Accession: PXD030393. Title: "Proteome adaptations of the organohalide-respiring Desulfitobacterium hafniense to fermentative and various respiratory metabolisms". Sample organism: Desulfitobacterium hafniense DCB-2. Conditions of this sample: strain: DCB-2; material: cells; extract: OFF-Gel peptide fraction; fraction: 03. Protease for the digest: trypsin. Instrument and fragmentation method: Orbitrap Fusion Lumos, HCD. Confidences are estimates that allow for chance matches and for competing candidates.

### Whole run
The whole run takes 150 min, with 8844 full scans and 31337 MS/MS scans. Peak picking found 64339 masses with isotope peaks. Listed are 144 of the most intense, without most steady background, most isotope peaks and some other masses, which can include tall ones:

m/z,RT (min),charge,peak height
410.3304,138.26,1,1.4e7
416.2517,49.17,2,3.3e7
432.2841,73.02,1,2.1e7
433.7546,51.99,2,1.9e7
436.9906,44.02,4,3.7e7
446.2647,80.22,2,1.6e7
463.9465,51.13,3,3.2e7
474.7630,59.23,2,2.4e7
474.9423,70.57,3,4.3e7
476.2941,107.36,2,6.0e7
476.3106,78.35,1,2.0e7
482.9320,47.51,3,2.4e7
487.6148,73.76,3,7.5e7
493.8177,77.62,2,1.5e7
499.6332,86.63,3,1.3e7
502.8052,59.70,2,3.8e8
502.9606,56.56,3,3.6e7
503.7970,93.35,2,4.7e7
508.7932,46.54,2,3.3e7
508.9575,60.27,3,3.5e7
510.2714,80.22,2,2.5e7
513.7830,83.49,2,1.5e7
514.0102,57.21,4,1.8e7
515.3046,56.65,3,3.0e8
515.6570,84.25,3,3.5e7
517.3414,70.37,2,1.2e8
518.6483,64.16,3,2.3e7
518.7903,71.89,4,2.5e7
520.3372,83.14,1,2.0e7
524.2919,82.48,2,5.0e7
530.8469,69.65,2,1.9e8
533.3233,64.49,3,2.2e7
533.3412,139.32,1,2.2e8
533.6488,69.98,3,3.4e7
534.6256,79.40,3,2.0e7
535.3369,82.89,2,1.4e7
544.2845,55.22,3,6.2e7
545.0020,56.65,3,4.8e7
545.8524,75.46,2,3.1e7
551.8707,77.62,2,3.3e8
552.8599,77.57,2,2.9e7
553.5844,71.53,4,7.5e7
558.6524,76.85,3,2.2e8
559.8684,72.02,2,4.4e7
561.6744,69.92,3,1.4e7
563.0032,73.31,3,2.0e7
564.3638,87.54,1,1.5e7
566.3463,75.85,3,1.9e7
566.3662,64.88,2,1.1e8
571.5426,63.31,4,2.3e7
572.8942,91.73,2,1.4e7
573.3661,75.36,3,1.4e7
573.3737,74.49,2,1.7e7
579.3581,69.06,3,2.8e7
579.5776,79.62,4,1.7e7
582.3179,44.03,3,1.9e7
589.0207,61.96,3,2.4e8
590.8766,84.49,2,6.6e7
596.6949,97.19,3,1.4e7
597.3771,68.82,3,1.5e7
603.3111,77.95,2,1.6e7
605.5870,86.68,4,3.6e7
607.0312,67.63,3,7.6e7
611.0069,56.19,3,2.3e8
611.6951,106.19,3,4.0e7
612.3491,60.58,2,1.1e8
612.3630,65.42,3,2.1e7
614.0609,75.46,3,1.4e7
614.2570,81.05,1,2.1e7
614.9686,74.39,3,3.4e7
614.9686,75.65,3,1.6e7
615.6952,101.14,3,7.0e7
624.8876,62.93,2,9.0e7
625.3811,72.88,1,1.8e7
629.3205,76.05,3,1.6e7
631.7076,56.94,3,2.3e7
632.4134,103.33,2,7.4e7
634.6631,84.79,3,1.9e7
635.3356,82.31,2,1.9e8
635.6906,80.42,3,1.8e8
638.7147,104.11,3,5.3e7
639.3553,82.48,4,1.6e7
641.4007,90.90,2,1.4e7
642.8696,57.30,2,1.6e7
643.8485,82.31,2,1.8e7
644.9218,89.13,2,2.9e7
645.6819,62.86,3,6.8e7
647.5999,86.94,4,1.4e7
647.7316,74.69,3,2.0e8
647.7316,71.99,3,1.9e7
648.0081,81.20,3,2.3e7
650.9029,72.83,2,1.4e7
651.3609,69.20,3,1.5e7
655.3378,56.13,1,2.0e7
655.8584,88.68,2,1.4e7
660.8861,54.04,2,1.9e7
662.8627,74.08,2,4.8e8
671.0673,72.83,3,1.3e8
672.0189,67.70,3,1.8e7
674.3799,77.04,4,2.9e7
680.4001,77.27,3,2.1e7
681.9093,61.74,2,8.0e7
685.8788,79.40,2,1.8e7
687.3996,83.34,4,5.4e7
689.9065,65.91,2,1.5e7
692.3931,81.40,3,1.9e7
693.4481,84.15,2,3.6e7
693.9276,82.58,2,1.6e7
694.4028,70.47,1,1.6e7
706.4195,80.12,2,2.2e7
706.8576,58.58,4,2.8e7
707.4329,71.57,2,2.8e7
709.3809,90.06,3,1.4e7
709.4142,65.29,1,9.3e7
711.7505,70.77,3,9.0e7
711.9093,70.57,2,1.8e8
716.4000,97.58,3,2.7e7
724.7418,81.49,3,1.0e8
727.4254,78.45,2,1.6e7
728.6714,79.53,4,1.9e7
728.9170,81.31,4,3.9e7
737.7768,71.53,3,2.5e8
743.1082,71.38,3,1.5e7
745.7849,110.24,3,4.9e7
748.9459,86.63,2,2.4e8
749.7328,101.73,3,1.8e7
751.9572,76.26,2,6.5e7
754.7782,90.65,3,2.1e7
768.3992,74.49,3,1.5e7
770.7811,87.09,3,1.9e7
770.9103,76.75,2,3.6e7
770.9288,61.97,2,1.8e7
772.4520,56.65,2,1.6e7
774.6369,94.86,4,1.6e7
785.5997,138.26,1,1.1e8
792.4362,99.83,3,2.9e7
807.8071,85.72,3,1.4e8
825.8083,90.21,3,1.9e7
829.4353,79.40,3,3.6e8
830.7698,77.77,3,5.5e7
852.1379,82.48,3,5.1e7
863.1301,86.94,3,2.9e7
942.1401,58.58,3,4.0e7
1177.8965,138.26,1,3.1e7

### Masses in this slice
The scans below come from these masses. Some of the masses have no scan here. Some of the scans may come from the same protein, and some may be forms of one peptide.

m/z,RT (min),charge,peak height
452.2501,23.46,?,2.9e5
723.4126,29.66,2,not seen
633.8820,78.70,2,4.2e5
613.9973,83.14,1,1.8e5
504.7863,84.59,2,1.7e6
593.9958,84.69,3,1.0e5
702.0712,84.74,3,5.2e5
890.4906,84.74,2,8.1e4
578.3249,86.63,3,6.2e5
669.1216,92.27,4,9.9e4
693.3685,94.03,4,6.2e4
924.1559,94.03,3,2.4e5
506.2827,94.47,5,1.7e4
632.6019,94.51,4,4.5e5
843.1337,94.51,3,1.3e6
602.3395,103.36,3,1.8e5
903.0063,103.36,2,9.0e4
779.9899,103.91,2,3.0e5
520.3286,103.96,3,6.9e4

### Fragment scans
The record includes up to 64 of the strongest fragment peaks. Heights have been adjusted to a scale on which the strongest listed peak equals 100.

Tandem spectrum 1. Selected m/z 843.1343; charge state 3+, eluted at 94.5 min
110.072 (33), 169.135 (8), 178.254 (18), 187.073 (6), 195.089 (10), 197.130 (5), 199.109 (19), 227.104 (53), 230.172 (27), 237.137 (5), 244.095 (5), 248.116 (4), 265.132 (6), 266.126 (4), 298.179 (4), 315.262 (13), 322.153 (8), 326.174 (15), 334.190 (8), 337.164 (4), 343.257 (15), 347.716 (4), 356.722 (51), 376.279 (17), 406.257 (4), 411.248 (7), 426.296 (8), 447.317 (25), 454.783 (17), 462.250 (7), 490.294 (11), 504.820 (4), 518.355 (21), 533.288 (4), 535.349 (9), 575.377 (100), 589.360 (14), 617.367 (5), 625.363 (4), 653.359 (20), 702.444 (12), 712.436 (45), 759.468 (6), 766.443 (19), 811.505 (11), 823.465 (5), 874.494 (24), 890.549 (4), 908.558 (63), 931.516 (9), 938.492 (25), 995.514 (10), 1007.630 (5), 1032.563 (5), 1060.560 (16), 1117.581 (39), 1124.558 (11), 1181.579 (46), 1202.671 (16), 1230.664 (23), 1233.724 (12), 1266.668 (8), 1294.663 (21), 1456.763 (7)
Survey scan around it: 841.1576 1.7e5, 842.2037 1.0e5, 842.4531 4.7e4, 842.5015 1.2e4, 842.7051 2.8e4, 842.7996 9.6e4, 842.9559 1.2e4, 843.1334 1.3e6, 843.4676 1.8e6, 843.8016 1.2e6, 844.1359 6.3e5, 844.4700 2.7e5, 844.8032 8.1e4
Marked peaks: 110.072 [Imm-H], 169.135 [internal VP-CO], 187.073 [internal GE], 195.089 [internal HG], 197.130 [internal VP], 199.109 [internal PE-CO], 227.104 [internal PE], 230.172 [tag ion], 237.137 [internal VH], 244.095 [internal GEG], 266.126 [internal HGA], 315.262 [a1], 326.174 [internal PEV], 334.190 [internal PVH], 337.164 [internal HGAA], 343.257 [b1], 356.722 [y5++], 376.279 [y1], 406.257 [y6++], 426.296 [b2-CH4SO], 447.317 [y2], 454.783 [y7++], 462.250 [internal PVHGA], 490.294 [b2], 518.355 [y3], 533.288 [internal PVHGAA], 575.377 [y4], 589.360 [b3-CH4SO], 617.367 [y10++], 625.363 [a3], 653.359 [b3], 702.444 [b4-CH4SO], 712.436 [y5], 759.468 [b5-CH4SO], 766.443 [b4], 811.505 [y6], 823.465 [b5], 874.494 [b6-CH4SO], 908.558 [y7], 931.516 [b7-CH4SO], 938.492 [b6], 995.514 [b7], 1007.630 [y8], 1060.560 [b8-CH4SO], 1117.581 [b9-CH4SO], 1124.558 [b8], 1181.579 [b9], 1230.664 [b10-CH4SO], 1233.724 [y10], 1266.668 [a10], 1294.663 [b10], 1456.763 [b12-CH4SO]
Top candidate: [TMT6plex]-IM[Oxidation]YLGDGEGLPEVPVHGAAK[TMT6plex] (confident, 99%)
Protein: NADH-quinone oxidoreductase subunit N (nuoN, B8FRJ7)

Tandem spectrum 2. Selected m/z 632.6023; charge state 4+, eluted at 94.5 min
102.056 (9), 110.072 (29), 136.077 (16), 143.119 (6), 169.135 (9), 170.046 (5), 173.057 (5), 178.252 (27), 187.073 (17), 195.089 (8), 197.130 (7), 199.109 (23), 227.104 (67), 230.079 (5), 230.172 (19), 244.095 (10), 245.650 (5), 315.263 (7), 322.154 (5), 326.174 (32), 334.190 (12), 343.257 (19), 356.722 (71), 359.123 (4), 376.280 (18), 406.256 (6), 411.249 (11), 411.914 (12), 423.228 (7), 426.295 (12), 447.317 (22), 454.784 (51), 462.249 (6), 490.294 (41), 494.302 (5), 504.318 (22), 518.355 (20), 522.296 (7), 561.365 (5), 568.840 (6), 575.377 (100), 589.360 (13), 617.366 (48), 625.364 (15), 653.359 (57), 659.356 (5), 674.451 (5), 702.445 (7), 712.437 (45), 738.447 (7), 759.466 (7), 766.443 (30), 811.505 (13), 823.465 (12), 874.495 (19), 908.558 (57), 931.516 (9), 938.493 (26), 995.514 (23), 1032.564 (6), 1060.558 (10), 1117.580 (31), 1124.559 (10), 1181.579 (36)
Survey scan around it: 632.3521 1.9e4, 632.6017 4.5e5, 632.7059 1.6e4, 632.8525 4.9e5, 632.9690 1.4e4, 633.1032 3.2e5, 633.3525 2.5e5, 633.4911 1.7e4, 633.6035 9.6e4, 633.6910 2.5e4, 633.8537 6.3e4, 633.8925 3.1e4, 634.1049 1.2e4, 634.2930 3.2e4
Same neutral mass as scan 1, in a different charge state and at about the same time. The peaks in common include scan 1's y4, y5, y5++, y6, y6++, y7, y7++ and y10++.
Marked peaks: 102.056 [Imm-E], 110.072 [Imm-H], 136.077 [Imm-Y], 169.135 [internal VP-CO], 173.057 [internal GD], 187.073 [internal GE], 195.089 [internal HG], 197.130 [internal VP], 199.109 [internal PE-CO], 227.104 [internal PE], 230.079 [internal GDG], 230.172 [tag ion], 244.095 [internal GEG], 315.263 [a1], 326.174 [internal PEV], 334.190 [internal PVH], 343.257 [b1], 356.722 [y5++], 359.123 [internal GDGE], 376.280 [y1], 406.256 [y6++], 411.914 [y10+++], 423.228 [internal PEVP], 426.295 [b2-CH4SO], 447.317 [y2], 454.784 [y7++], 462.249 [internal PVHGA], 490.294 [b2], 504.318 [y8++], 518.355 [y3], 522.296 [internal PEVPV], 568.840 [y9++], 575.377 [y4], 589.360 [b3-CH4SO], 617.366 [y10++], 625.364 [a3], 653.359 [b3], 659.356 [internal PEVPVH], 702.445 [b4-CH4SO], 712.437 [y5], 738.447 [a4], 759.466 [b5-CH4SO], 766.443 [b4], 811.505 [y6], 823.465 [b5], 874.495 [b6-CH4SO], 908.558 [y7], 931.516 [b7-CH4SO], 938.493 [b6], 995.514 [b7], 1060.558 [b8-CH4SO], 1117.580 [b9-CH4SO], 1124.559 [b8], 1181.579 [b9]
Top candidate: [TMT6plex]-IM[Oxidation]YLGDGEGLPEVPVHGAAK[TMT6plex] (confident, 99%)
Protein: NADH-quinone oxidoreductase subunit N (nuoN, B8FRJ7)

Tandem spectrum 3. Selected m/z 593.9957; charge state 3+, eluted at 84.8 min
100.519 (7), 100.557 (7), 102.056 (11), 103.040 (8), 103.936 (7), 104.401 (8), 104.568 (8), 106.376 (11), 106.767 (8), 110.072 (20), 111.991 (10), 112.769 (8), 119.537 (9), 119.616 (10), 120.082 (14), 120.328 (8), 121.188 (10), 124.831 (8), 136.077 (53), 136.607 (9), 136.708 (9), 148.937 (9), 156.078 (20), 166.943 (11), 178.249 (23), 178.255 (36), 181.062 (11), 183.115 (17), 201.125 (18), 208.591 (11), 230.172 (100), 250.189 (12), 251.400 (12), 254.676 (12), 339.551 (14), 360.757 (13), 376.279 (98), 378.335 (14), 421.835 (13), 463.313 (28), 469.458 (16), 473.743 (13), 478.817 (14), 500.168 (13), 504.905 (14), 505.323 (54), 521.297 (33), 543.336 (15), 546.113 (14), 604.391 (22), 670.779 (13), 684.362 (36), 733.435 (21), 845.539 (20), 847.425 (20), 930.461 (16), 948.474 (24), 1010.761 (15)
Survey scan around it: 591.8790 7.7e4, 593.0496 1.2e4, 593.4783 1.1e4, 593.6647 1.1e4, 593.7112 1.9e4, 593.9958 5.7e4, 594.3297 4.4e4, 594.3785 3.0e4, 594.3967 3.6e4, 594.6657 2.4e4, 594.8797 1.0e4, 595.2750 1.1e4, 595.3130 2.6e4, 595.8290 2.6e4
Marked peaks: 102.056 [Imm-E], 136.077 [Imm-Y], 230.172 [tag ion], 376.279 [y1], 505.323 [y2], 521.297 [b2], 604.391 [y3], 684.362 [b3], 733.435 [y4], 847.425 [b4], 930.461 [b5-H2O], 948.474 [b5]
Top candidate: [TMT6plex]-QYYYTVEVEK[TMT6plex] (confident, 99%)
Protein: Uncharacterized protein (Dhaf_3212, B8G1H9)

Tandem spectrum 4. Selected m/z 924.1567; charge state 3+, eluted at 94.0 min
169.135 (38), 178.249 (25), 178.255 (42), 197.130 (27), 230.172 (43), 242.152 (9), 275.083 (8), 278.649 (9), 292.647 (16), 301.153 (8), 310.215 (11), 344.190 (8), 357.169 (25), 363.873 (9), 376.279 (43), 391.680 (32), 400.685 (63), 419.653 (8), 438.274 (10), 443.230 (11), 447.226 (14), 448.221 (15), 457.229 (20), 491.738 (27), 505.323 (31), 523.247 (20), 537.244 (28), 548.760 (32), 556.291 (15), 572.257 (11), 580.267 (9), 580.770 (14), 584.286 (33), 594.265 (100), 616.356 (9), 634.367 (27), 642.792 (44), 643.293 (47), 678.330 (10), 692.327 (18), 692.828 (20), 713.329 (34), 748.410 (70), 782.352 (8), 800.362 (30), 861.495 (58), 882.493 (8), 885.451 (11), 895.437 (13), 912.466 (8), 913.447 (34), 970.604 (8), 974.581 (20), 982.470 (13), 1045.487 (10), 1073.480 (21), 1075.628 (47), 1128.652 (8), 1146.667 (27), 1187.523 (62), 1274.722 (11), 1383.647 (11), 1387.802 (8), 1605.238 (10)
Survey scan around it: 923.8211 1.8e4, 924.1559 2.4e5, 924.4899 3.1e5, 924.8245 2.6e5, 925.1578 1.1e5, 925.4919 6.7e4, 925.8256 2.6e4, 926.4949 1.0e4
Marked peaks: 169.135 [internal PV-CO], 197.130 [internal PV], 230.172 [tag ion], 242.152 [internal LQ], 275.083 [internal C[Carbamidomethyl]N], 292.647 [b3++], 301.153 [internal QAT], 310.215 [internal PVL], 357.169 [b4++], 376.279 [y1], 391.680 [b5-H2O++], 400.685 [b5++], 438.274 [internal PVLQ], 447.226 [b2], 448.221 [b6-H2O++], 457.229 [b6++], 505.323 [y2], 537.244 [b7++], 556.291 [a3], 584.286 [b3], 594.265 [b8++], 616.356 [y3-H2O], 634.367 [y3], 642.792 [b9++], 643.293 [b9++ 13C], 692.327 [b10++], 692.828 [b10++ 13C], 713.329 [b4], 748.410 [y4], 782.352 [b5-H2O], 800.362 [b5], 861.495 [y5], 885.451 [a6], 895.437 [b6-H2O], 913.447 [b6], 974.581 [y6], 1045.487 [a7], 1073.480 [b7], 1075.628 [y7], 1128.652 [y8-H2O], 1146.667 [y8], 1187.523 [b8], 1274.722 [y9], 1383.647 [b10], 1387.802 [y10]
Top candidate: [TMT6plex]-GC[Carbamidomethyl]HESLC[Carbamidomethyl]NPVLQATLLNEEK[TMT6plex] (confident, 99%)
Protein: Metal-binding protein (Dhaf_4575, B8FWS8)

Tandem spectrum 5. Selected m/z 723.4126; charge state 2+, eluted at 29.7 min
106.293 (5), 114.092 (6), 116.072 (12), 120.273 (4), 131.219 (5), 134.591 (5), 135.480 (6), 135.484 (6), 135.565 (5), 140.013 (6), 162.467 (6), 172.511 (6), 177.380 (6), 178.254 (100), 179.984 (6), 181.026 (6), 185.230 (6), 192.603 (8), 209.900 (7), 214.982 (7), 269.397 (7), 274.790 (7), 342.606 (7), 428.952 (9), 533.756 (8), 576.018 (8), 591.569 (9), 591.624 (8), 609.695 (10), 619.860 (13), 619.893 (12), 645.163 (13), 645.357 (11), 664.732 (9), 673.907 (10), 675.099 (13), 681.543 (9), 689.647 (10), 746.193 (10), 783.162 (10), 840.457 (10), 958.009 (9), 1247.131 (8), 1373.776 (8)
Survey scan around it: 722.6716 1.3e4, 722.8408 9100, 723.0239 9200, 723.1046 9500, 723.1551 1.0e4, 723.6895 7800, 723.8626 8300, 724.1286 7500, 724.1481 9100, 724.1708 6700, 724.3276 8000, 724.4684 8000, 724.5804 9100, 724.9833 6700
Marked peaks: no ion series assigned
Top candidate: none found

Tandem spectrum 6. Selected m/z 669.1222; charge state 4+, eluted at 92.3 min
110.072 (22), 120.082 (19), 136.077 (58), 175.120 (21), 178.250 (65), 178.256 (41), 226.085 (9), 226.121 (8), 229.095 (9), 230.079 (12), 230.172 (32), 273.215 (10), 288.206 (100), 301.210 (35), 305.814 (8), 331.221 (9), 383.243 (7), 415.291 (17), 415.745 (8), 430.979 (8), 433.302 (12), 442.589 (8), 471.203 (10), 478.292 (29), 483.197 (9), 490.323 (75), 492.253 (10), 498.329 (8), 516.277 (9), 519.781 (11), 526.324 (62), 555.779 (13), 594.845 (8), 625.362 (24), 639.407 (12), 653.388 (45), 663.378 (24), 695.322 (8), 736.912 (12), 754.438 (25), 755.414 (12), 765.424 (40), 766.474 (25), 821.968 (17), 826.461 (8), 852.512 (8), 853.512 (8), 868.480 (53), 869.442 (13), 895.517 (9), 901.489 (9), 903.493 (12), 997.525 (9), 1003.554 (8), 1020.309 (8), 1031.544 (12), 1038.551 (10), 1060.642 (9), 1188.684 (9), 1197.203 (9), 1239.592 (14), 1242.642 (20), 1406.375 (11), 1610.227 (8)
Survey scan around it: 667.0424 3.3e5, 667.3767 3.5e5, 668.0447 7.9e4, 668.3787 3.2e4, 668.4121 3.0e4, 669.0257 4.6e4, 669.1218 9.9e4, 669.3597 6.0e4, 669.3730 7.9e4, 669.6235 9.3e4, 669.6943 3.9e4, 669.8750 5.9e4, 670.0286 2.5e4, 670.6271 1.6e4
Marked peaks: 110.072 [Imm-H], 120.082 [Imm-F], 136.077 [Imm-Y], 175.120 [y1], 226.121 [internal PQ], 230.079 [internal DN], 230.172 [tag ion], 273.215 [a1], 288.206 [y2], 301.210 [b1], 415.291 [internal K[TMT6plex]G], 442.589 [y9+++], 471.203 [internal GFHE], 498.329 [a3], 526.324 [b3], 594.845 [y8++], 639.407 [b4], 663.378 [y9++], 736.912 [y10++], 754.438 [b5], 765.424 [y11++], 821.968 [y12++], 868.480 [b6], 903.493 [y13++], 1003.554 [a7], 1031.544 [b7], 1188.684 [y8]
Top candidate: [TMT6plex]-APQIDNYLGFHEIK[TMT6plex]GEDLR (confident, 99%)
Protein: Thioredoxin-disulfide reductase (Dhaf_2475, B8FU89)

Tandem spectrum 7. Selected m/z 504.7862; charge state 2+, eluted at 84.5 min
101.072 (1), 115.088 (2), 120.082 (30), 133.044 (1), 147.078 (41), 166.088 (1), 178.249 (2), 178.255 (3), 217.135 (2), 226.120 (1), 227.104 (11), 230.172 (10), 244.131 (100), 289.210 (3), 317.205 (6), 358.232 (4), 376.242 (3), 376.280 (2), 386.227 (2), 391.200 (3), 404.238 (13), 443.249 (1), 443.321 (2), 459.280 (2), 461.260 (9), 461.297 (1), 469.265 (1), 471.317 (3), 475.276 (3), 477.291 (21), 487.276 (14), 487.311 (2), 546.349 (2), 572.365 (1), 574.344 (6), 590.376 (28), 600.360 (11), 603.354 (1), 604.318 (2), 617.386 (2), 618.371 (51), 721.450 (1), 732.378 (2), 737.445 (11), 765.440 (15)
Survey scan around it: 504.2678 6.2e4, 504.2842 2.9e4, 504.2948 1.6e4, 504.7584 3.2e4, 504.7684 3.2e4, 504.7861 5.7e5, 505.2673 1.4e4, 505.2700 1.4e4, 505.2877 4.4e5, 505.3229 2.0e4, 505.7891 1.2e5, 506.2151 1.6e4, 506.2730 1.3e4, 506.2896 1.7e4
Marked peaks: 101.072 [Imm-Q], 120.082 [Imm-F], 147.078 [y1], 226.120 [y2-H2O], 227.104 [y2-NH3], 230.172 [tag ion], 244.131 [y2], 289.210 [a1], 317.205 [b1], 376.242 [a2], 386.227 [b2-H2O], 391.200 [y3], 404.238 [b2], 477.291 [a3], 487.276 [b3-H2O], 590.376 [a4], 600.360 [b4-H2O], 618.371 [b4], 737.445 [a5], 765.440 [b5]
Top candidate: [TMT6plex]-SSTIFPQ (probable, 95%)
Protein: Small ribosomal subunit protein uS19 (rpsS, B8G1X0)

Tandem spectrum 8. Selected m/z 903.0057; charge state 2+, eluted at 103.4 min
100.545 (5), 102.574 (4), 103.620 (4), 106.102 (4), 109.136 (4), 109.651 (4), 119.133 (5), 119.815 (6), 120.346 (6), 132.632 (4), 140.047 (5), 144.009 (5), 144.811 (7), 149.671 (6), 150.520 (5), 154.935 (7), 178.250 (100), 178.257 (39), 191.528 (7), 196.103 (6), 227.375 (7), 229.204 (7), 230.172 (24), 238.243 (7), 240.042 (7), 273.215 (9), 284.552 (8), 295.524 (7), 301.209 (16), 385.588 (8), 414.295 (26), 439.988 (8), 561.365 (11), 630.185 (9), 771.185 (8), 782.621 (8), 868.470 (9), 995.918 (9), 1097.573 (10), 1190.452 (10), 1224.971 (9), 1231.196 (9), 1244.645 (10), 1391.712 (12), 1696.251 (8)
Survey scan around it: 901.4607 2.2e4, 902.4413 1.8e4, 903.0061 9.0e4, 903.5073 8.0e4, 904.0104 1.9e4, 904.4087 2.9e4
Marked peaks: 230.172 [tag ion], 273.215 [a1], 301.209 [b1], 414.295 [b2], 561.365 [b3], 868.470 [y5], 1097.573 [y8], 1244.645 [y9], 1391.712 [y10]
Top candidate: [TMT6plex]-ALFFGTAAEYEK[TMT6plex] (probable, 90%)
Protein: 4Fe-4S ferredoxin iron-sulfur binding domain protein (Dhaf_3155, B8G1C5)

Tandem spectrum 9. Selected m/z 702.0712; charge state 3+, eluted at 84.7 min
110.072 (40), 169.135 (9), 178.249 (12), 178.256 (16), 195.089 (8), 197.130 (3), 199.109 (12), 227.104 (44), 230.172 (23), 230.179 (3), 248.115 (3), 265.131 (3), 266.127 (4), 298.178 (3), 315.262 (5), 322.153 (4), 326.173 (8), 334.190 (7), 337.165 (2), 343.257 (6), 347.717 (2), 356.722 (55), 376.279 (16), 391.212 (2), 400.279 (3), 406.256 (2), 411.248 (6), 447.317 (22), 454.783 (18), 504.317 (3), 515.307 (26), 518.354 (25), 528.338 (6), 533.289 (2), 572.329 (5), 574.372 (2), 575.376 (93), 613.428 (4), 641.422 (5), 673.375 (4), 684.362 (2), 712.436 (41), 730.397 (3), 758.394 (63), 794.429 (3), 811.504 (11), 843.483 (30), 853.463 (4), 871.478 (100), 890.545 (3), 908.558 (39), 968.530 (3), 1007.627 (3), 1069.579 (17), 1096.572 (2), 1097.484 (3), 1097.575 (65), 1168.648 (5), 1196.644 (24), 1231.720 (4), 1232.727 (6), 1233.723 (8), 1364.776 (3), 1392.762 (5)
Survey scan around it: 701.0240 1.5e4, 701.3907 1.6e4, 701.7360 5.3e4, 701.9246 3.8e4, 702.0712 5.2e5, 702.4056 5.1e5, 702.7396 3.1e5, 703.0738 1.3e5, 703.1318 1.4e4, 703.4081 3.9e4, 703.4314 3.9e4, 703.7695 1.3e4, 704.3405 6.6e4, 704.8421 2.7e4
Against scan 2, the neutral mass is about 423.19 Da lighter. Recurring here: that scan's y4, y5, y5++, y6, y6++, y7, y7++ and y8++. Shifted by that mass: that scan's b5 to 400.279 (b2 here), b6 to 515.307 (b3 here), b7 to 572.329 (b4 here), b9 to 758.394 (b6 here).
Marked peaks: 110.072 [Imm-H], 169.135 [internal VP-CO], 195.089 [internal HG], 197.130 [internal VP], 199.109 [internal PE-CO], 227.104 [internal PE], 230.172 [tag ion], 266.127 [internal HGA], 315.262 [a1], 326.173 [internal PEV], 334.190 [internal PVH], 337.165 [internal HGAA], 343.257 [b1], 356.722 [y5++], 376.279 [y1], 391.212 [internal PVHG], 400.279 [b2], 406.256 [y6++], 447.317 [y2], 454.783 [y7++], 504.317 [y8++], 515.307 [b3], 518.354 [y3], 533.289 [internal PVHGAA], 572.329 [b4], 575.376 [y4], 712.436 [y5], 730.397 [a6], 758.394 [b6], 811.504 [y6], 843.483 [a7], 853.463 [b7-H2O], 871.478 [b7], 908.558 [y7], 968.530 [b8], 1007.627 [y8], 1069.579 [a9], 1097.575 [b9], 1168.648 [a10], 1196.644 [b10], 1233.723 [y10], 1364.776 [a12], 1392.762 [b12]
Top candidate: [TMT6plex]-LGDGEGLPEVPVHGAAK[TMT6plex] (confident, 99%)
Protein: NADH-quinone oxidoreductase subunit N (nuoN, B8FRJ7)

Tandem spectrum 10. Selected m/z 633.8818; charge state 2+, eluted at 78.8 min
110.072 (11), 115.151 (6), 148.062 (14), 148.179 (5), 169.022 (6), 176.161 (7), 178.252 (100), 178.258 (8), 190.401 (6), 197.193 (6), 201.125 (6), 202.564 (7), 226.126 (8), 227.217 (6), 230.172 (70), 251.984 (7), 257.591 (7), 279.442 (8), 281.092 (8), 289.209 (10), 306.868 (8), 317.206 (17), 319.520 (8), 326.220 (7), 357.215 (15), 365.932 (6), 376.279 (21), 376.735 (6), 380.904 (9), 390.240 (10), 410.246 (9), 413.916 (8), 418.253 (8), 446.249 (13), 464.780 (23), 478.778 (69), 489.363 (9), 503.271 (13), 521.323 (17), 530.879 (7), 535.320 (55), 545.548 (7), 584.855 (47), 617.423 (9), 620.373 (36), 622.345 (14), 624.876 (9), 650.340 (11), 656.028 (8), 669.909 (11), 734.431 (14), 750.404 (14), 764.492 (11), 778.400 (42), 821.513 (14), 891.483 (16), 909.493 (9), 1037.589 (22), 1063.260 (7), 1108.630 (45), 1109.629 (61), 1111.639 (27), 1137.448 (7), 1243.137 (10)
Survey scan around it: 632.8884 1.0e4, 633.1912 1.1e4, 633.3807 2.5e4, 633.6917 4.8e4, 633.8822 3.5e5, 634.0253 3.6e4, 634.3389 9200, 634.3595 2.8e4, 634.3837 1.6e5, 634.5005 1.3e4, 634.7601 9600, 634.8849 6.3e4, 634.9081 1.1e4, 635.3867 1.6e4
Marked peaks: 230.172 [tag ion], 289.209 [a1], 317.206 [b1], 376.279 [y1], 418.253 [a2], 446.249 [b2], 489.363 [y2], 503.271 [b3], 617.423 [y3], 622.345 [a4], 624.876 [prec-H2O++], 650.340 [b4], 750.404 [a5], 764.492 [y4], 778.400 [b5], 821.513 [y5], 891.483 [b6]
Top candidate: [TMT6plex]-SEGFQLK[TMT6plex] (confident, 99%)
Protein: Thioredoxin-disulfide reductase (Dhaf_2475, B8FU89)

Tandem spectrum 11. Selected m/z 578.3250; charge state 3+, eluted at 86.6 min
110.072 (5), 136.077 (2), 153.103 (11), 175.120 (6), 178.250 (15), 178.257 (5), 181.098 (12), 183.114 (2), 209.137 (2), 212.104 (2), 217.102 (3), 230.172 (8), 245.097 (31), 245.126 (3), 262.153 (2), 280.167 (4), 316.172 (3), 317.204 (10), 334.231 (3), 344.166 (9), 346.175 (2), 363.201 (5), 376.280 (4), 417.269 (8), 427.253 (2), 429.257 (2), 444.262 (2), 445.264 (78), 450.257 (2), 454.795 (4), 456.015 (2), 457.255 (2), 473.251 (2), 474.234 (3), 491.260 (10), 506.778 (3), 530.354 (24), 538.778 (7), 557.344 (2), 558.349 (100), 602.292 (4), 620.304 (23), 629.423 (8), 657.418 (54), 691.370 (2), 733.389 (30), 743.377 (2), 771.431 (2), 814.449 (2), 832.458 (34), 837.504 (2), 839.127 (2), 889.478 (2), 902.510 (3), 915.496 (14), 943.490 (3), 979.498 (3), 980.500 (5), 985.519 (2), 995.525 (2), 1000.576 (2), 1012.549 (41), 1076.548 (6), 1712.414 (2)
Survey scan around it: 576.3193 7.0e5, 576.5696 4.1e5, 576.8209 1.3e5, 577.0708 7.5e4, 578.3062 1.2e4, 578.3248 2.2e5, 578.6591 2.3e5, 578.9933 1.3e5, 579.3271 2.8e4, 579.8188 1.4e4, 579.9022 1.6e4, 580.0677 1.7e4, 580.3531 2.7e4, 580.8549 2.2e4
Marked peaks: 175.120 [y1], 217.102 [internal PM[Oxidation]-CO], 230.172 [tag ion], 245.097 [internal PM[Oxidation]], 245.126 [y2-NH3], 262.153 [y2], 317.204 [b1], 344.166 [internal VPM[Oxidation]], 346.175 [y3-NH3], 363.201 [y3], 417.269 [a2], 427.253 [b2-H2O], 445.264 [b2], 473.251 [y4-H2O], 474.234 [y4-NH3], 491.260 [y4], 506.778 [y9-CH4SO++], 530.354 [a3], 538.778 [y9++], 558.349 [b3], 602.292 [y5-H2O], 620.304 [y5], 629.423 [a4], 657.418 [b4], 733.389 [y6], 814.449 [y7-H2O], 832.458 [y7], 837.504 [b6-CH4SO], 915.496 [y8-CH4SO], 979.498 [y8], 1000.576 [b7], 1012.549 [y9-CH4SO], 1076.548 [y9]
Top candidate: [TMT6plex]-SQLVPM[Oxidation]VIEQTSR (confident, 99%)
Protein: ATP-dependent Clp protease proteolytic subunit 1 (clpP1, Q250C6)

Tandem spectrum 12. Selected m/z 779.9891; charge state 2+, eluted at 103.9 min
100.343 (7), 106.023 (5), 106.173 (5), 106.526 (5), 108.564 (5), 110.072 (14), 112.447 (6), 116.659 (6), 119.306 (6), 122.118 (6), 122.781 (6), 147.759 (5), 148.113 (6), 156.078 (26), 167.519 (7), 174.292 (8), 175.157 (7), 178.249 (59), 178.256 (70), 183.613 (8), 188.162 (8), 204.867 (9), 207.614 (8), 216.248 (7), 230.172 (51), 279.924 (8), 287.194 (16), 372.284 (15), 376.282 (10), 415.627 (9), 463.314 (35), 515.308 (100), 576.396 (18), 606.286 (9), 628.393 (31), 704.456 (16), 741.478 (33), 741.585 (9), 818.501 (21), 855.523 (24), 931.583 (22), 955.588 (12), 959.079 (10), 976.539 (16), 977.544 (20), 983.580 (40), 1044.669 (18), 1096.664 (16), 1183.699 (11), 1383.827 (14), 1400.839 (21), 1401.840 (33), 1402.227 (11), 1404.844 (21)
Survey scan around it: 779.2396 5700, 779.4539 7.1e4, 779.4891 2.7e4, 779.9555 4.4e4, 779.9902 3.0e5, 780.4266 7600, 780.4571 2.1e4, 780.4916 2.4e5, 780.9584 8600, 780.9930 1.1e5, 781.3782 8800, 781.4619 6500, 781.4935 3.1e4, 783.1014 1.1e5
Marked peaks: 230.172 [tag ion], 287.194 [b1], 372.284 [a2], 376.282 [y1], 463.314 [y2], 515.308 [b3], 576.396 [y3], 628.393 [b4], 704.456 [y4], 741.478 [b5], 818.501 [y5], 855.523 [b6], 931.583 [y6], 955.588 [a7], 983.580 [b7], 1044.669 [y7], 1096.664 [b8], 1183.699 [b9]
Top candidate: [TMT6plex]-GLDILNQISK[TMT6plex] (confident, 99%)
Protein: PilT protein domain protein (Dhaf_0393, B8G1T7)

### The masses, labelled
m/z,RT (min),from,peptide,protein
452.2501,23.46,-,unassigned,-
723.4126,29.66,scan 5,unassigned,-
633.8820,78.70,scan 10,[TMT6plex]-SEGFQLK[TMT6plex],Thioredoxin-disulfide reductase (B8FU89)
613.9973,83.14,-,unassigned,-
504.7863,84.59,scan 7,[TMT6plex]-SSTIFPQ,rpsS
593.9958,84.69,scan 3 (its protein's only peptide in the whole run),[TMT6plex]-QYYYTVEVEK[TMT6plex],Uncharacterized protein (B8G1H9) (rests on one peptide)
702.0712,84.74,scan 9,[TMT6plex]-LGDGEGLPEVPVHGAAK[TMT6plex],nuoN
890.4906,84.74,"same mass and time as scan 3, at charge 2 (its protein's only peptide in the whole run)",[TMT6plex]-QYYYTVEVEK[TMT6plex],Uncharacterized protein (B8G1H9) (rests on one peptide)
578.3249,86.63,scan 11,[TMT6plex]-SQLVPM[Oxidation]VIEQTSR,clpP1
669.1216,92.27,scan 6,[TMT6plex]-APQIDNYLGFHEIK[TMT6plex]GEDLR,Thioredoxin-disulfide reductase (B8FU89)
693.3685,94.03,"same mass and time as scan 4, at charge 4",[TMT6plex]-GC[Carbamidomethyl]HESLC[Carbamidomethyl]NPVLQATLLNEEK[TMT6plex],Metal-binding protein (B8FWS8)
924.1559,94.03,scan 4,[TMT6plex]-GC[Carbamidomethyl]HESLC[Carbamidomethyl]NPVLQATLLNEEK[TMT6plex],Metal-binding protein (B8FWS8)
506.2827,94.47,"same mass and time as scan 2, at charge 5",[TMT6plex]-IM[Oxidation]YLGDGEGLPEVPVHGAAK[TMT6plex],nuoN
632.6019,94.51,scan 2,[TMT6plex]-IM[Oxidation]YLGDGEGLPEVPVHGAAK[TMT6plex],nuoN
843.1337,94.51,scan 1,[TMT6plex]-IM[Oxidation]YLGDGEGLPEVPVHGAAK[TMT6plex],nuoN
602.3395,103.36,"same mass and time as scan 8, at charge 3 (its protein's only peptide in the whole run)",[TMT6plex]-ALFFGTAAEYEK[TMT6plex],4Fe-4S ferredoxin iron-sulfur binding domain protein (B8G1C5) (rests on one peptide)
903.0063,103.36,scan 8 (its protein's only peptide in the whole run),[TMT6plex]-ALFFGTAAEYEK[TMT6plex],4Fe-4S ferredoxin iron-sulfur binding domain protein (B8G1C5) (rests on one peptide)
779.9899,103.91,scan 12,[TMT6plex]-GLDILNQISK[TMT6plex],PilT protein domain protein (B8G1T7)
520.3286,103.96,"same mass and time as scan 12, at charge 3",[TMT6plex]-GLDILNQISK[TMT6plex],PilT protein domain protein (B8G1T7)

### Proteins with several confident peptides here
- Scans 1, 2 and 9: 2 peptides of NADH-quinone oxidoreductase subunit N (nuoN, B8FRJ7). These scans cover residues 444-463 of its 496 residues.
- Scans 6 and 10: 2 peptides of Thioredoxin-disulfide reductase (Dhaf_2475, B8FU89). These scans cover residues 2-8 and 51-69 of its 293 residues.